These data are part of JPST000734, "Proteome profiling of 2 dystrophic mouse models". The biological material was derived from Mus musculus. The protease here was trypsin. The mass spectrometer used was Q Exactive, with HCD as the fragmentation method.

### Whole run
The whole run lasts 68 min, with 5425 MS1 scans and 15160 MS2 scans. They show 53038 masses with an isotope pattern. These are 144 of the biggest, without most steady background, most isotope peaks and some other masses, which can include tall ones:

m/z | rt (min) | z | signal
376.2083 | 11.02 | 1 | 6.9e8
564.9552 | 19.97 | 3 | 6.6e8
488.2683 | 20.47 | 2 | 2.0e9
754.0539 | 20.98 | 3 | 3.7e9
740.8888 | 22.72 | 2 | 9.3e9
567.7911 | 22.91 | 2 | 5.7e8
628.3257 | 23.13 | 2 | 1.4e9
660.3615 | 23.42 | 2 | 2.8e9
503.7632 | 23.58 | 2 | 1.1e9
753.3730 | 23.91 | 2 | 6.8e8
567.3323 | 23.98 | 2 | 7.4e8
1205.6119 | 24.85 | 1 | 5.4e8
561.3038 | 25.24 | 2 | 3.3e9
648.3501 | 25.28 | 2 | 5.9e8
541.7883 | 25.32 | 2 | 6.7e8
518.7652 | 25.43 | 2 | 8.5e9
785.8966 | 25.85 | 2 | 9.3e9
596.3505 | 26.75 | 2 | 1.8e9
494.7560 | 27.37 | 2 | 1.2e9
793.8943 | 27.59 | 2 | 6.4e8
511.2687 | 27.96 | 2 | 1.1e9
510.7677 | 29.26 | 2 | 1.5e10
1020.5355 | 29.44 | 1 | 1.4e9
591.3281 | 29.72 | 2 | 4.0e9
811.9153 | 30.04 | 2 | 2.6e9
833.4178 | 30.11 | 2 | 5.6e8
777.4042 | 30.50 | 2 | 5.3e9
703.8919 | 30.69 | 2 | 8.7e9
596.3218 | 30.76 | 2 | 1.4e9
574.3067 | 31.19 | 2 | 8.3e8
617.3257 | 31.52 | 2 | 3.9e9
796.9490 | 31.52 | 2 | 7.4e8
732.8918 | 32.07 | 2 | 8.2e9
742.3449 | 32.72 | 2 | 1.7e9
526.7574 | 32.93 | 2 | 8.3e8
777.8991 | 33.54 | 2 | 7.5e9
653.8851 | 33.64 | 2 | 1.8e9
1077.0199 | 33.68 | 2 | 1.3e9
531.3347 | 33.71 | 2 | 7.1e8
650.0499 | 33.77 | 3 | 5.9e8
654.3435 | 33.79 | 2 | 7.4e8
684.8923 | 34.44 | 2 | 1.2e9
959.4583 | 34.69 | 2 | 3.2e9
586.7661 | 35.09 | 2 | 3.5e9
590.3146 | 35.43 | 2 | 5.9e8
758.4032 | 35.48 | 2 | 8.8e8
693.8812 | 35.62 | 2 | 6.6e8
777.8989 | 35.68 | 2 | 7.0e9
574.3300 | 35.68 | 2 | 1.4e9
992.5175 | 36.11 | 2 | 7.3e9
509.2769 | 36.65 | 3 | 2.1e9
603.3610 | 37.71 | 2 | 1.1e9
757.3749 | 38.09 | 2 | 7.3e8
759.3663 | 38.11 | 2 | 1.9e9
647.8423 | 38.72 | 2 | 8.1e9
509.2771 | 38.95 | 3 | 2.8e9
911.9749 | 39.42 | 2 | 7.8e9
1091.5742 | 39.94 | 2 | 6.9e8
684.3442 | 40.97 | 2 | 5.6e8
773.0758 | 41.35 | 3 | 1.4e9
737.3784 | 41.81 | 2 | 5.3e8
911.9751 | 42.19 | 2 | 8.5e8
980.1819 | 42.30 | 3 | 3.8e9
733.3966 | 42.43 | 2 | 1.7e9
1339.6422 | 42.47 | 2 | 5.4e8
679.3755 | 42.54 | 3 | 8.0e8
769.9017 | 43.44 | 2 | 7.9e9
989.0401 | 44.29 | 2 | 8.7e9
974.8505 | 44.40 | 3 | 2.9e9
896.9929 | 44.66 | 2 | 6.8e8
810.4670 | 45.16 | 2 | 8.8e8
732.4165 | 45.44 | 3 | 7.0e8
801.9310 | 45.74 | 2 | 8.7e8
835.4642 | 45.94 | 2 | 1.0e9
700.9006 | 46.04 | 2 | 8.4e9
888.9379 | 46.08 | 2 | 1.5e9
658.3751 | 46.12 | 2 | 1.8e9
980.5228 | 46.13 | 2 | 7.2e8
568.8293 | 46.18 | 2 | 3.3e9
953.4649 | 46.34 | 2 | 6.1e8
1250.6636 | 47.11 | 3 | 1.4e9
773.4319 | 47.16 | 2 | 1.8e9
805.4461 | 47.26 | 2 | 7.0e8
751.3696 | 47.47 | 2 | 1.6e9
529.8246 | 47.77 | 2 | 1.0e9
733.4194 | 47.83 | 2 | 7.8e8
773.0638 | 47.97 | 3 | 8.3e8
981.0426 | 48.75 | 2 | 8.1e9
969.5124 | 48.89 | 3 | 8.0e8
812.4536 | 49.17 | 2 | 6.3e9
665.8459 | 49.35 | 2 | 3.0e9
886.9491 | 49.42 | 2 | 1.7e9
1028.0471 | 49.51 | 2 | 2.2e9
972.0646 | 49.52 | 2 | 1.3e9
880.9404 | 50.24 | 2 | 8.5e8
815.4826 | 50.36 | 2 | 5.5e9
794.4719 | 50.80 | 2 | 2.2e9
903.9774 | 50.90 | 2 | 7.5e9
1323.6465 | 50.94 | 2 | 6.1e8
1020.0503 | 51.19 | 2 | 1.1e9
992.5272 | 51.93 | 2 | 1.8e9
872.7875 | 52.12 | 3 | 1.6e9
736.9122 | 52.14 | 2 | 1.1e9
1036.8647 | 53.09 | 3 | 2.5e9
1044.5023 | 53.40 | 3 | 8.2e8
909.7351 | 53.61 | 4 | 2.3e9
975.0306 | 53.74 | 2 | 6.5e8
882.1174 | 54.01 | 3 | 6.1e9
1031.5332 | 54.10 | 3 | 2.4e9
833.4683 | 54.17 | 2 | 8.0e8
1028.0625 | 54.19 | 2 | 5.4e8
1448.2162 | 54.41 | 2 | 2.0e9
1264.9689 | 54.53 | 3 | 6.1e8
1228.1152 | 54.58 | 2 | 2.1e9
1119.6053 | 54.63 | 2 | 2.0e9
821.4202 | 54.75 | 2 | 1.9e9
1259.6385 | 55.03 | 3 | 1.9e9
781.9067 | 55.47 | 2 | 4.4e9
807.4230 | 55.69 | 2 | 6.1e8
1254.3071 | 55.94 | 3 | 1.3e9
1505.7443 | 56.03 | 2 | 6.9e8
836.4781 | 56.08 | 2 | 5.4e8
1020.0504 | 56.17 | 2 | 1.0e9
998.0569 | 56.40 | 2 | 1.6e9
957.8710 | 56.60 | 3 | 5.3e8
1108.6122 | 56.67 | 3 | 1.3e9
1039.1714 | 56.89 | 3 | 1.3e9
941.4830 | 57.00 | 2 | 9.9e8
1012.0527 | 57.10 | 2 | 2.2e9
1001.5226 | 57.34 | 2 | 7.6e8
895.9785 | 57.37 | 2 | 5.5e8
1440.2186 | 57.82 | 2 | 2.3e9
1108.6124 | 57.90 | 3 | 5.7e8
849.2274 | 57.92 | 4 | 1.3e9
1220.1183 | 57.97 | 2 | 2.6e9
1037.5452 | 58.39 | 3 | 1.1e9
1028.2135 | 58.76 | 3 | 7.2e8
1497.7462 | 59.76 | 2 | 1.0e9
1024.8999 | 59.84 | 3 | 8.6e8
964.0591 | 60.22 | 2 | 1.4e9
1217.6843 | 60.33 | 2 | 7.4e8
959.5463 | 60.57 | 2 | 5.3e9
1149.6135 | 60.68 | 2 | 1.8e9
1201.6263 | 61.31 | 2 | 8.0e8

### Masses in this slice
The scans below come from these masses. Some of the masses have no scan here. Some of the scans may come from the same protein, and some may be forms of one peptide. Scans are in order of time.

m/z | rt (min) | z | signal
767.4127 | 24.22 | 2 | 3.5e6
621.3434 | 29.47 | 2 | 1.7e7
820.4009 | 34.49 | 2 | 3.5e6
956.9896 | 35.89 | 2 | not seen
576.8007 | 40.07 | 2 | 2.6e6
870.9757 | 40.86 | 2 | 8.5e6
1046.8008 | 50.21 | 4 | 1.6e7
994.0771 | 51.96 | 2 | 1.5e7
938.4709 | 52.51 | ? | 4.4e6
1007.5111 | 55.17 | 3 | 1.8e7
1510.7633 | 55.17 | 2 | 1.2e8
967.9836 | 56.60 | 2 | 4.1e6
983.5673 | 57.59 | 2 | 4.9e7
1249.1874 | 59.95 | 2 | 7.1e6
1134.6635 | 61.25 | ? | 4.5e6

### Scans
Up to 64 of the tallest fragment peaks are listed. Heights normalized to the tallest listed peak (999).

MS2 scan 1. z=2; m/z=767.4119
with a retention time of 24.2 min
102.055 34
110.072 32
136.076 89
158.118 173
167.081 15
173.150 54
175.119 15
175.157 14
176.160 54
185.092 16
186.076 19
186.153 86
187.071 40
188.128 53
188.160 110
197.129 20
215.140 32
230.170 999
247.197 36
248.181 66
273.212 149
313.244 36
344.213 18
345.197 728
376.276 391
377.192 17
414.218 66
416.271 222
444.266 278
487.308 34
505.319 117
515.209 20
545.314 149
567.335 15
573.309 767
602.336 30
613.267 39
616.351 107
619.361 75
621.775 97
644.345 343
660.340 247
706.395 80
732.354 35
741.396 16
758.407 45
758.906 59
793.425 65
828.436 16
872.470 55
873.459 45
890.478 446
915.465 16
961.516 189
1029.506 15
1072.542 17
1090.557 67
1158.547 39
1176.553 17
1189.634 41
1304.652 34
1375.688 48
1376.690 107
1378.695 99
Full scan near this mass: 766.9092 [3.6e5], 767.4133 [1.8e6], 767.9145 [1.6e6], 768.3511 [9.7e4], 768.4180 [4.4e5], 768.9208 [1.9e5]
Peak assignments:
* 376.276 = y1
* 505.319 = y2
* 619.361 = y3
* 706.395 = y4
* 793.425 = y5
* 890.478 = y6
* 961.516 = y7
* 1090.557 = y8
* 1189.634 = y9
* 345.197 = b1
* 444.266 = b2
* 573.309 = b3
* 644.345 = b4
* 741.396 = b5
* 828.436 = b6
* 915.465 = b7
* 1029.506 = b8
* 1158.547 = b9
* 487.308 = y2-H2O
* 602.336 = y3-NH3
* 872.470 = y6-H2O
* 873.459 = y6-NH3
* 1072.542 = y8-H2O
* 416.271 = a2
* 545.314 = a3
* 616.351 = a4
* 758.407 = precursor-H2O^2
* 167.081 = internal-PS-H2O
* 185.092 = internal-PS
* 515.209 = internal-PSSNE
* 102.055 = imm(E)
* 230.170 = whole tag
* 758.906 = precursor-H2O^2+i
Candidate: [TMT6plex]-DVEAPSSNEK[TMT6plex]
Estimated probability: 99%

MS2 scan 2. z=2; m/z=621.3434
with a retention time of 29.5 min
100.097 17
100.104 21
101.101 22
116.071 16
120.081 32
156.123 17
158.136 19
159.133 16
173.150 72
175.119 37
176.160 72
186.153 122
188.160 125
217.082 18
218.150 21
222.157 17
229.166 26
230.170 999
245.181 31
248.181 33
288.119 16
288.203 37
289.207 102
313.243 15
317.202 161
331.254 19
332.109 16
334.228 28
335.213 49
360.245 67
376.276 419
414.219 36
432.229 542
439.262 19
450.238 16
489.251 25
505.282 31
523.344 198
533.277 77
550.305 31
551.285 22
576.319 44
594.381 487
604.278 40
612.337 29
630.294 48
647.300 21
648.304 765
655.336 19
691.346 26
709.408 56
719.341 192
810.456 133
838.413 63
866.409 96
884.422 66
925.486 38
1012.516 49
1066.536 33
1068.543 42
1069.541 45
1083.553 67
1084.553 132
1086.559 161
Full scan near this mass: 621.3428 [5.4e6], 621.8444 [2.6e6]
Peak assignments:
* 376.276 = y1
* 523.344 = y2
* 594.381 = y3
* 709.408 = y4
* 810.456 = y5
* 925.486 = y6
* 317.202 = b1
* 432.229 = b2
* 533.277 = b3
* 648.304 = b4
* 719.341 = b5
* 866.409 = b6
* 414.219 = b2-H2O
* 630.294 = b4-H2O
* 289.207 = a1
* 505.282 = a3
* 691.346 = a5
* 838.413 = a6
* 612.337 = precursor-H2O^2
* 217.082 = internal-DT
* 288.119 = internal-TDA
* 332.109 = internal-DTD
* 120.081 = imm(F)
* 230.170 = whole tag
Candidate: [TMT6plex]-SDTDAFK[TMT6plex]
Estimated probability: 99%

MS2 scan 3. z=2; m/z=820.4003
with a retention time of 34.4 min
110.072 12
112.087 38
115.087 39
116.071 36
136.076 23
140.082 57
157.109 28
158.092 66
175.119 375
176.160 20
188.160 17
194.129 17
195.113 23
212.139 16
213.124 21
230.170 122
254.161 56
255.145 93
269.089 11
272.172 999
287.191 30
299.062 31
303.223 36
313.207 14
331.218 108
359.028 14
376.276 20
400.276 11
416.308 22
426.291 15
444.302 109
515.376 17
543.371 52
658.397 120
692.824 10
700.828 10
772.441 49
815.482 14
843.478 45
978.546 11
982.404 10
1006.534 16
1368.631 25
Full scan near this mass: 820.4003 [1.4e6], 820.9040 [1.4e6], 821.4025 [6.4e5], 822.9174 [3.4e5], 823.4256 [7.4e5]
Peak assignments:
* 175.119 = y1
* 272.172 = y2
* 982.404 = y8
* 331.218 = b1
* 444.302 = b2
* 543.371 = b3
* 658.397 = b4
* 772.441 = b5
* 843.478 = b6
* 1006.534 = b7
* 1368.631 = b10
* 157.109 = y1-H2O
* 158.092 = y1-NH3
* 254.161 = y2-H2O
* 255.145 = y2-NH3
* 426.291 = b2-H2O
* 303.223 = a1
* 416.308 = a2
* 515.376 = a3
* 815.482 = a6
* 978.546 = a7
* 112.087 = imm(R-NH3)
* 136.076 = imm(Y)
* 230.170 = whole tag
Candidate: [TMT6plex]-TLVDNAYSC[Carbamidomethyl]DPR
Estimated probability: 99%

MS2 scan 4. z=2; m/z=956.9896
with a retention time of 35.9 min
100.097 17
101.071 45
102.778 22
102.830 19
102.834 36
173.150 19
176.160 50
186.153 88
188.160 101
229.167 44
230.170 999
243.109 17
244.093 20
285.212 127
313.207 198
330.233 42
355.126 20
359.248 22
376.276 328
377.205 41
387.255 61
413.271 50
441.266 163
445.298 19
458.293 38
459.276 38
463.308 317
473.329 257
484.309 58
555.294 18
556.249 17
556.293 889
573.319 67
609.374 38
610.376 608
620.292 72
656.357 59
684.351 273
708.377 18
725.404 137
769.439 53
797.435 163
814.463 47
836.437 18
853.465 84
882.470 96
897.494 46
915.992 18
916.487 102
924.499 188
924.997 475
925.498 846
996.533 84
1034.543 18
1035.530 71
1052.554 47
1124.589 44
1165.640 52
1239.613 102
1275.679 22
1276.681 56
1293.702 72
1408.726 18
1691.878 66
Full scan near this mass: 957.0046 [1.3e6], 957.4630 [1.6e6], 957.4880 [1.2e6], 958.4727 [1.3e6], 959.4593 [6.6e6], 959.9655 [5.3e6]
Peak assignments:
* 376.276 = y1
* 463.308 = y2
* 610.376 = y3
* 725.404 = y4
* 853.465 = y5
* 924.499 = y6
* 1052.554 = y7
* 1165.640 = y8
* 1293.702 = y9
* 1408.726 = y10
* 377.205 = b1
* 620.292 = b3
* 359.248 = y1-NH3
* 445.298 = y2-H2O
* 708.377 = y4-NH3
* 836.437 = y5-NH3
* 1034.543 = y7-H2O
* 1035.530 = y7-NH3
* 1275.679 = y9-H2O
* 1276.681 = y9-NH3
* 441.266 = b2-CH4SO
* 556.293 = b3-CH4SO
* 684.351 = b4-CH4SO
* 797.435 = b5-CH4SO
* 925.498 = b6-CH4SO
* 996.533 = b7-CH4SO
* 1124.589 = b8-CH4SO
* 1239.613 = b9-CH4SO
* 924.997 = precursor-CH4SO^2
* 101.071 = imm(Q)
* 230.170 = whole tag
Candidate: [TMT6plex]-M[Oxidation]QDQLQAQDFSK[TMT6plex]
Estimated probability: 90%

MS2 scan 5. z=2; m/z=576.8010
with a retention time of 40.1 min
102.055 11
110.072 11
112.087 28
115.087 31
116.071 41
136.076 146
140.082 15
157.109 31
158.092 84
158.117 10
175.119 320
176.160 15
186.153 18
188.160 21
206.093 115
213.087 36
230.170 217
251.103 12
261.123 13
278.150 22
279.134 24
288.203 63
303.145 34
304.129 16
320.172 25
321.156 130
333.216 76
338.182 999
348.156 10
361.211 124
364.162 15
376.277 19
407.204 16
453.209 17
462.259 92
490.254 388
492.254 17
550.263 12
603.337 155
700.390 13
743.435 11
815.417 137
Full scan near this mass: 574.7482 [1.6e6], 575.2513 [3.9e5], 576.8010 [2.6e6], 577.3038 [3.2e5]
Peak assignments:
* 175.119 = y1
* 338.182 = y2
* 453.209 = y3
* 550.263 = y4
* 361.211 = b1
* 490.254 = b2
* 603.337 = b3
* 700.390 = b4
* 815.417 = b5
* 157.109 = y1-H2O
* 158.092 = y1-NH3
* 320.172 = y2-H2O
* 321.156 = y2-NH3
* 333.216 = a1
* 462.259 = a2
* 213.087 = internal-PD
* 102.055 = imm(E)
* 112.087 = imm(R-NH3)
* 136.076 = imm(Y)
* 230.170 = whole tag
Candidate: [TMT6plex]-MELPDYR
Estimated probability: 99%

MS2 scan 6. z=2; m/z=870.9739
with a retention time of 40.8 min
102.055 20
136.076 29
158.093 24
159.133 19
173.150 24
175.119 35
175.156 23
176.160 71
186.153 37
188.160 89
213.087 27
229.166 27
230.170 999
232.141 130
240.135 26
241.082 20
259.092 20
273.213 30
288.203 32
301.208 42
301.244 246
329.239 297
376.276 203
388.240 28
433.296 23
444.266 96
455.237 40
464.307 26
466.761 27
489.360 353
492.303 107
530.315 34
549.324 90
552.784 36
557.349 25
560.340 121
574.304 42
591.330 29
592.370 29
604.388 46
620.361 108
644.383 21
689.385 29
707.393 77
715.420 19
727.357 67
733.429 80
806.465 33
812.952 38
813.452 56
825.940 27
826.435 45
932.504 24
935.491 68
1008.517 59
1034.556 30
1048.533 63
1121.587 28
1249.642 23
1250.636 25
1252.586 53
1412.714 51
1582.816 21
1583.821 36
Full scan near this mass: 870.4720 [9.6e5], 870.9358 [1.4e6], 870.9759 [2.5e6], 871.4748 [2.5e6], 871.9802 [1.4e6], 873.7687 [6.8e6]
Peak assignments:
* 376.276 = y1
* 489.360 = y2
* 604.388 = y3
* 733.429 = y4
* 935.491 = y6
* 1034.556 = y7
* 1121.587 = y8
* 1249.642 = y10
* 1412.714 = y11
* 329.239 = b1
* 492.303 = b2
* 549.324 = b3
* 620.361 = b4
* 707.393 = b5
* 806.465 = b6
* 1008.517 = b8
* 1252.586 = b10
* 715.420 = y4-H2O
* 552.784 = y8-NH3^2
* 689.385 = b5-H2O
* 301.244 = a1
* 464.307 = a2
* 592.370 = a4
* 102.055 = imm(E)
* 136.076 = imm(Y)
* 230.170 = whole tag
* 1250.636 = y10+i
Candidate: [TMT6plex]-VYGASVSDEDLK[TMT6plex]
Estimated probability: 99%

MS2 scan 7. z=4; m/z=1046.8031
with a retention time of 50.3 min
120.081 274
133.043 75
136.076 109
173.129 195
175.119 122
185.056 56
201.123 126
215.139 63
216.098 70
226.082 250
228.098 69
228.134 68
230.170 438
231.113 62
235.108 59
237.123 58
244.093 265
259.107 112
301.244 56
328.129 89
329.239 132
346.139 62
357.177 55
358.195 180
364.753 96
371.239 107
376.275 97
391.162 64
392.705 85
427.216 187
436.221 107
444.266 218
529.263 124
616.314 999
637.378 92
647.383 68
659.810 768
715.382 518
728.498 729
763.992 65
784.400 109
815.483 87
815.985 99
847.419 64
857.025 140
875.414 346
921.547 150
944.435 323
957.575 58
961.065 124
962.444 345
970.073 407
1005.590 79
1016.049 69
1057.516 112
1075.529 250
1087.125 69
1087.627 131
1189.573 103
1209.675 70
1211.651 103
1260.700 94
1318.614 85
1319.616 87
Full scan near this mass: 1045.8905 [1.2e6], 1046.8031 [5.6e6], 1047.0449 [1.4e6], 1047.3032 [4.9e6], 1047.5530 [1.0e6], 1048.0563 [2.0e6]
Peak assignments:
* 175.119 = y1
* 371.239 = y3
* 728.498 = y4
* 364.753 = y4^2
* 957.575 = y6
* 763.992 = y9^2
* 857.025 = y11^2
* 921.547 = y12^2
* 970.073 = y13^2
* 1005.590 = y14^2
* 1087.125 = y15^2
* 1209.675 = y18^2
* 329.239 = b1
* 444.266 = b2
* 616.314 = b4
* 715.382 = b5
* 875.414 = b6
* 962.444 = b7
* 1075.529 = b8
* 1189.573 = b9
* 1318.614 = b10
* 961.065 = y13-H2O^2
* 944.435 = b7-H2O
* 1057.516 = b8-H2O
* 301.244 = a1
* 847.419 = a6
* 173.129 = internal-SL-CO
* 201.123 = internal-SL
* 215.139 = internal-IT
* 216.098 = internal-NE-CO
* 226.082 = internal-NE-H2O
* 228.134 = internal-LN
* 235.108 = internal-FS
* 244.093 = internal-NE
* 357.177 = internal-LNE
* 391.162 = internal-NEF
* 120.081 = imm(F)
* 133.043 = imm(C(cam))
* 136.076 = imm(Y)
* 230.170 = whole tag
* 1087.627 = y15^2+i
* 1319.616 = b10+i
Candidate: [TMT6plex]-VDGDVC[Carbamidomethyl]SLNEFSITGSTYAPEGEVLK[TMT6plex]NDK[TMT6plex]PVR
Estimated probability: 99%

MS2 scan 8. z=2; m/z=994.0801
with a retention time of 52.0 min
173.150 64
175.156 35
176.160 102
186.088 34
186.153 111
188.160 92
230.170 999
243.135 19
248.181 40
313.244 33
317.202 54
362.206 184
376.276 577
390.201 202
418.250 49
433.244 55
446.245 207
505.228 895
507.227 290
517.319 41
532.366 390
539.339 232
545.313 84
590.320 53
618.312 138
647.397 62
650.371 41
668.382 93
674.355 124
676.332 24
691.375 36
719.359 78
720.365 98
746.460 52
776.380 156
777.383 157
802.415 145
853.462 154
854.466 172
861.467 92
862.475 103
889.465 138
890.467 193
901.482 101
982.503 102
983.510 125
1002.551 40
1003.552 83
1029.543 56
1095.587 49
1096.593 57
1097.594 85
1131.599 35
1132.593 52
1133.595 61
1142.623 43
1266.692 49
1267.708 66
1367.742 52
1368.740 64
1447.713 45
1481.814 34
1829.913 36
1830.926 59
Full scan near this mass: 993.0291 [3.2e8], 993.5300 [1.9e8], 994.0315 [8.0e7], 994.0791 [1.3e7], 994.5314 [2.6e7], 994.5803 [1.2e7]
Peak assignments:
* 376.276 = y1
* 532.366 = y3
* 647.397 = y4
* 746.460 = y5
* 317.202 = b1
* 446.245 = b2
* 545.313 = b3
* 674.355 = b4
* 802.415 = b5
* 901.482 = b6
* 1029.543 = b7
* 1142.623 = b8
* 418.250 = a2
* 517.319 = a3
* 230.170 = whole tag
Candidate: [TMT6plex]-SEVEQVQLVVDGVK[TMT6plex]
Estimated probability: 99%

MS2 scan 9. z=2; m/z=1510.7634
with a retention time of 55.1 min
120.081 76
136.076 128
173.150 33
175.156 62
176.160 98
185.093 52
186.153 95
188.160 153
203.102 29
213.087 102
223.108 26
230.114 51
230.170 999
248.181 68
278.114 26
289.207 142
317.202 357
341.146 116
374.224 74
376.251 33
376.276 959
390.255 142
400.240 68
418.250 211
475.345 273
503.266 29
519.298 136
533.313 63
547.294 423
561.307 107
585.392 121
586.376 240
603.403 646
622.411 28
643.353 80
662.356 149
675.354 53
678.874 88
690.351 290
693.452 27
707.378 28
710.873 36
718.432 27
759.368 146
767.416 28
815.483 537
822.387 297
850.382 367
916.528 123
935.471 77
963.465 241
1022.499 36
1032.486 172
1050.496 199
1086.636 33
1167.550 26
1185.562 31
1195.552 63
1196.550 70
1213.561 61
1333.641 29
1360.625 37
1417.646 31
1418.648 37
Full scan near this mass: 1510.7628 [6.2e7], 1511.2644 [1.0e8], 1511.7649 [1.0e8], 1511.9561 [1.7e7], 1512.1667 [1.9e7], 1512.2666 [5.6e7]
Peak assignments:
* 376.276 = y1
* 475.345 = y2
* 603.403 = y3
* 718.432 = y4
* 815.483 = y5
* 916.528 = y6
* 1086.636 = y8
* 317.202 = b1
* 418.250 = b2
* 547.294 = b3
* 690.351 = b4
* 850.382 = b5
* 963.465 = b6
* 1050.496 = b7
* 1213.561 = b8
* 1360.625 = b9
* 1417.646 = b10
* 585.392 = y3-H2O
* 586.376 = y3-NH3
* 400.240 = b2-H2O
* 1032.486 = b7-H2O
* 1195.552 = b8-H2O
* 289.207 = a1
* 390.255 = a2
* 519.298 = a3
* 662.356 = a4
* 822.387 = a5
* 935.471 = a6
* 1022.499 = a7
* 1185.562 = a8
* 185.093 = internal-PD-CO
* 203.102 = internal-TT
* 213.087 = internal-PD
* 341.146 = internal-PDQ
* 120.081 = imm(F)
* 136.076 = imm(Y)
* 230.170 = whole tag
* 1196.550 = b8-H2O+i
* 1418.648 = b10+i
Candidate: [TMT6plex]-STEE[Methyl]C[Carbamidomethyl]LSYFGVSETTGLTPDQVK[TMT6plex]
Estimated probability: 50%
Also possible: [TMT6plex]-STE[Methyl]EC[Carbamidomethyl]LSYFGVSETTGLTPDQVK[TMT6plex] [35%]
The site of the modification is ambiguous.

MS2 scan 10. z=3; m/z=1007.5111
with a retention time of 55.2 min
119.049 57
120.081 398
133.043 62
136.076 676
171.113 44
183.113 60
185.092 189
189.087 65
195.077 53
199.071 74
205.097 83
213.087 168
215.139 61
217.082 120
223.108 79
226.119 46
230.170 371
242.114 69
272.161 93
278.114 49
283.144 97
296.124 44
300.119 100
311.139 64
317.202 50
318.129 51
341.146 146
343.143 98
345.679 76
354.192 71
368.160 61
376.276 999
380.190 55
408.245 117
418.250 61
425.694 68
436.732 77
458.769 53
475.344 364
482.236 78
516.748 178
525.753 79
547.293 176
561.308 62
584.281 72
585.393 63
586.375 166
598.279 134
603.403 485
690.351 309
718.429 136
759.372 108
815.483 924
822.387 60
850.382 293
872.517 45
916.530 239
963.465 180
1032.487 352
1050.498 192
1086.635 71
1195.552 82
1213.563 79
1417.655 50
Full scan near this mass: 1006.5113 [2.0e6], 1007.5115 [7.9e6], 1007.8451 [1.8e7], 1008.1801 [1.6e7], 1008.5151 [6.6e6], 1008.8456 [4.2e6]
Peak assignments:
* 376.276 = y1
* 475.344 = y2
* 603.403 = y3
* 718.429 = y4
* 815.483 = y5
* 408.245 = y5^2
* 916.530 = y6
* 458.769 = y6^2
* 1086.635 = y8
* 317.202 = b1
* 418.250 = b2
* 547.293 = b3
* 690.351 = b4
* 850.382 = b5
* 963.465 = b6
* 1050.498 = b7
* 1213.563 = b8
* 1417.655 = b10
* 585.393 = y3-H2O
* 586.375 = y3-NH3
* 1032.487 = b7-H2O
* 1195.552 = b8-H2O
* 822.387 = a5
* 171.113 = internal-GL
* 185.092 = internal-PD-CO
* 189.087 = internal-SE-CO
* 199.071 = internal-SE-H2O
* 205.097 = internal-FG
* 213.087 = internal-PD
* 215.139 = internal-LT
* 217.082 = internal-SE
* 272.161 = internal-TGL
* 283.144 = internal-YF-CO
* 300.119 = internal-SET-H2O
* 311.139 = internal-YF
* 318.129 = internal-SET
* 341.146 = internal-PDQ
* 368.160 = internal-YFG
* 120.081 = imm(F)
* 133.043 = imm(C(cam))
* 136.076 = imm(Y)
* 230.170 = whole tag
Candidate: [TMT6plex]-STEE[Methyl]C[Carbamidomethyl]LSYFGVSETTGLTPDQVK[TMT6plex]
Estimated probability: 70%
Also possible: [TMT6plex]-STE[Methyl]EC[Carbamidomethyl]LSYFGVSETTGLTPDQVK[TMT6plex] [20%]
The site of the modification is ambiguous.

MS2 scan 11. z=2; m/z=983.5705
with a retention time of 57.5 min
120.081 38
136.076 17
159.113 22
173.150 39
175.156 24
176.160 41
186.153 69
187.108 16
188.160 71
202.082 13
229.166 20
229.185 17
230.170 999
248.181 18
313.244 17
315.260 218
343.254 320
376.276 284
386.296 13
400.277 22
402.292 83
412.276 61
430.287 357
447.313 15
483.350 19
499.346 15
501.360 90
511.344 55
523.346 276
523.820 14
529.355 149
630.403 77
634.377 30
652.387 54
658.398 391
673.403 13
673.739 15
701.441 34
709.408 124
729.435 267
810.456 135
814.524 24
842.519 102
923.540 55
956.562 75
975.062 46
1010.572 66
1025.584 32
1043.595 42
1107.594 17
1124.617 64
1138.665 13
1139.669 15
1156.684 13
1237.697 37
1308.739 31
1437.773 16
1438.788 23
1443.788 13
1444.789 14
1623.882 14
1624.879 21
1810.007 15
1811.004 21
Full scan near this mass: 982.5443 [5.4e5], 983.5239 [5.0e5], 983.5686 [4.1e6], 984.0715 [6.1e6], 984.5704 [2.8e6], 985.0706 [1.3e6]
Peak assignments:
* 376.276 = y1
* 523.346 = y2
* 652.387 = y3
* 709.408 = y4
* 810.456 = y5
* 923.540 = y6
* 1010.572 = y7
* 1124.617 = y8
* 1237.697 = y9
* 1308.739 = y10
* 1437.773 = y11
* 1623.882 = y13
* 343.254 = b1
* 430.287 = b2
* 529.355 = b3
* 658.398 = b4
* 729.435 = b5
* 842.519 = b6
* 956.562 = b7
* 1043.595 = b8
* 1156.684 = b9
* 1443.788 = b12
* 634.377 = y3-H2O
* 1107.594 = y8-NH3
* 412.276 = b2-H2O
* 511.344 = b3-H2O
* 1025.584 = b8-H2O
* 1138.665 = b9-H2O
* 315.260 = a1
* 402.292 = a2
* 501.360 = a3
* 630.403 = a4
* 701.441 = a5
* 814.524 = a6
* 975.062 = precursor-NH3^2
* 159.113 = internal-SV-CO
* 187.108 = internal-SV
* 202.082 = internal-NS
* 120.081 = imm(F)
* 230.170 = whole tag
* 1139.669 = b9-H2O+i
* 1438.788 = y11+i
* 1444.789 = b12+i
* 1624.879 = y13+i
Candidate: [TMT6plex]-LSVEALNSLTGEFK[TMT6plex]
Estimated probability: 99%

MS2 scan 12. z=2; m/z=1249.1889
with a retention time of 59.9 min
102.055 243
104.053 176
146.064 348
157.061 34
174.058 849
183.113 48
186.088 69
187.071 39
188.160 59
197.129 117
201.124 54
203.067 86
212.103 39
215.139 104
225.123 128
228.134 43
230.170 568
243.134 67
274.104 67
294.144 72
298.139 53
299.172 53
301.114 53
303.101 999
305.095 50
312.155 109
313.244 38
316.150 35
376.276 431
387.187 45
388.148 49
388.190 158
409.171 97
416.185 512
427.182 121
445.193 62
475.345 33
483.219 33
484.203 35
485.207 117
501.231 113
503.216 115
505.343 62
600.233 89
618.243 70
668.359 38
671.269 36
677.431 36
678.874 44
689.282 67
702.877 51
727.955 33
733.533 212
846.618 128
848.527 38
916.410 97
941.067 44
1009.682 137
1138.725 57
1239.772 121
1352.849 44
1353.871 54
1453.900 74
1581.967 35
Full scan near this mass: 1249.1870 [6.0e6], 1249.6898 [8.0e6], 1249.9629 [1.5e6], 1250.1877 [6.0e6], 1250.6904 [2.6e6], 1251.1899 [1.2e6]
Peak assignments:
* 376.276 = y1
* 733.533 = y2
* 846.618 = y3
* 1009.682 = y4
* 1138.725 = y5
* 1239.772 = y6
* 1352.849 = y7
* 1453.900 = y8
* 1581.967 = y9
* 174.058 = b1
* 303.101 = b2
* 416.185 = b3
* 503.216 = b4
* 618.243 = b5
* 689.282 = b6
* 916.410 = b8
* 485.207 = b4-H2O
* 600.233 = b5-H2O
* 671.269 = b6-H2O
* 146.064 = a1
* 388.190 = a3
* 183.113 = internal-LS-H2O
* 186.088 = internal-AN
* 187.071 = internal-DA
* 197.129 = internal-TL-H2O
* 201.124 = internal-LS
* 203.067 = internal-SD
* 215.139 = internal-TL
* 225.123 = internal-EL-H2O
* 228.134 = internal-NL
* 243.134 = internal-EL
* 274.104 = internal-SDA
* 298.139 = internal-LSD-H2O
* 299.172 = internal-ANL
* 301.114 = internal-DAN
* 316.150 = internal-LSD
* 387.187 = internal-LSDA
* 388.148 = internal-SDAN
* 445.193 = internal-ELSD
* 102.055 = imm(E)
* 104.053 = imm(M)
* 230.170 = whole tag
Candidate: [Acetyl]-MELSDANLQTLTEYLK[TMT6plex]K[TMT6plex]
Estimated probability: 99%

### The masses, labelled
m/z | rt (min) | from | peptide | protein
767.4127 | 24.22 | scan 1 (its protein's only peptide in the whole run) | [TMT6plex]-DVEAPSSNEK[TMT6plex] | Npc1 (rests on one peptide)
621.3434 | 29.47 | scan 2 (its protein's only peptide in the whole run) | [TMT6plex]-SDTDAFK[TMT6plex] | Cpt2 (rests on one peptide)
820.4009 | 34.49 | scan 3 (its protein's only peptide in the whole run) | [TMT6plex]-TLVDNAYSC[Carbamidomethyl]DPR | Dnajc2 (rests on one peptide)
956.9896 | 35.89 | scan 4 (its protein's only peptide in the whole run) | [TMT6plex]-M[Oxidation]QDQLQAQDFSK[TMT6plex] | Ehd3 (rests on one peptide)
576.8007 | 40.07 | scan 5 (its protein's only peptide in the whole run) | [TMT6plex]-MELPDYR | Ndufb3 (rests on one peptide)
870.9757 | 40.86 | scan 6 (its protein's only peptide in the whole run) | [TMT6plex]-VYGASVSDEDLK[TMT6plex] | Chchd3 (rests on one peptide)
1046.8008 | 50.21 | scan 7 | [TMT6plex]-VDGDVC[Carbamidomethyl]SLNEFSITGSTYAPEGEVLK[TMT6plex]NDK[TMT6plex]PVR | Atp2a1
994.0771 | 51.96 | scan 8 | [TMT6plex]-SEVEQVQLVVDGVK[TMT6plex] | Ckm
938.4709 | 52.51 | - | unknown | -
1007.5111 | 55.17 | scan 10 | [TMT6plex]-STEE[Methyl]C[Carbamidomethyl]LSYFGVSETTGLTPDQVK[TMT6plex] (site uncertain) | Atp2a1
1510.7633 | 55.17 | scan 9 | [TMT6plex]-STEE[Methyl]C[Carbamidomethyl]LSYFGVSETTGLTPDQVK[TMT6plex] (site uncertain) | Atp2a1
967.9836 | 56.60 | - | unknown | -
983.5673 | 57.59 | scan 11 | [TMT6plex]-LSVEALNSLTGEFK[TMT6plex] | Ckm
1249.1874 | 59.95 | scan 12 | [Acetyl]-MELSDANLQTLTEYLK[TMT6plex]K[TMT6plex] | Cse1l
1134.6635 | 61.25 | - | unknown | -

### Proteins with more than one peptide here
- Scans 7, 9 and 10: 2 peptides of Sarcoplasmic/endoplasmic reticulum calcium ATPase 1 (Atp2a1, Q8R429). These scans cover residues 8-30 and 372-403 of its 994 residues.
- Scans 8 and 11: 2 peptides of Creatine kinase M-type (Ckm, P07310). These scans cover residues 157-170 and 345-358 of its 381 residues.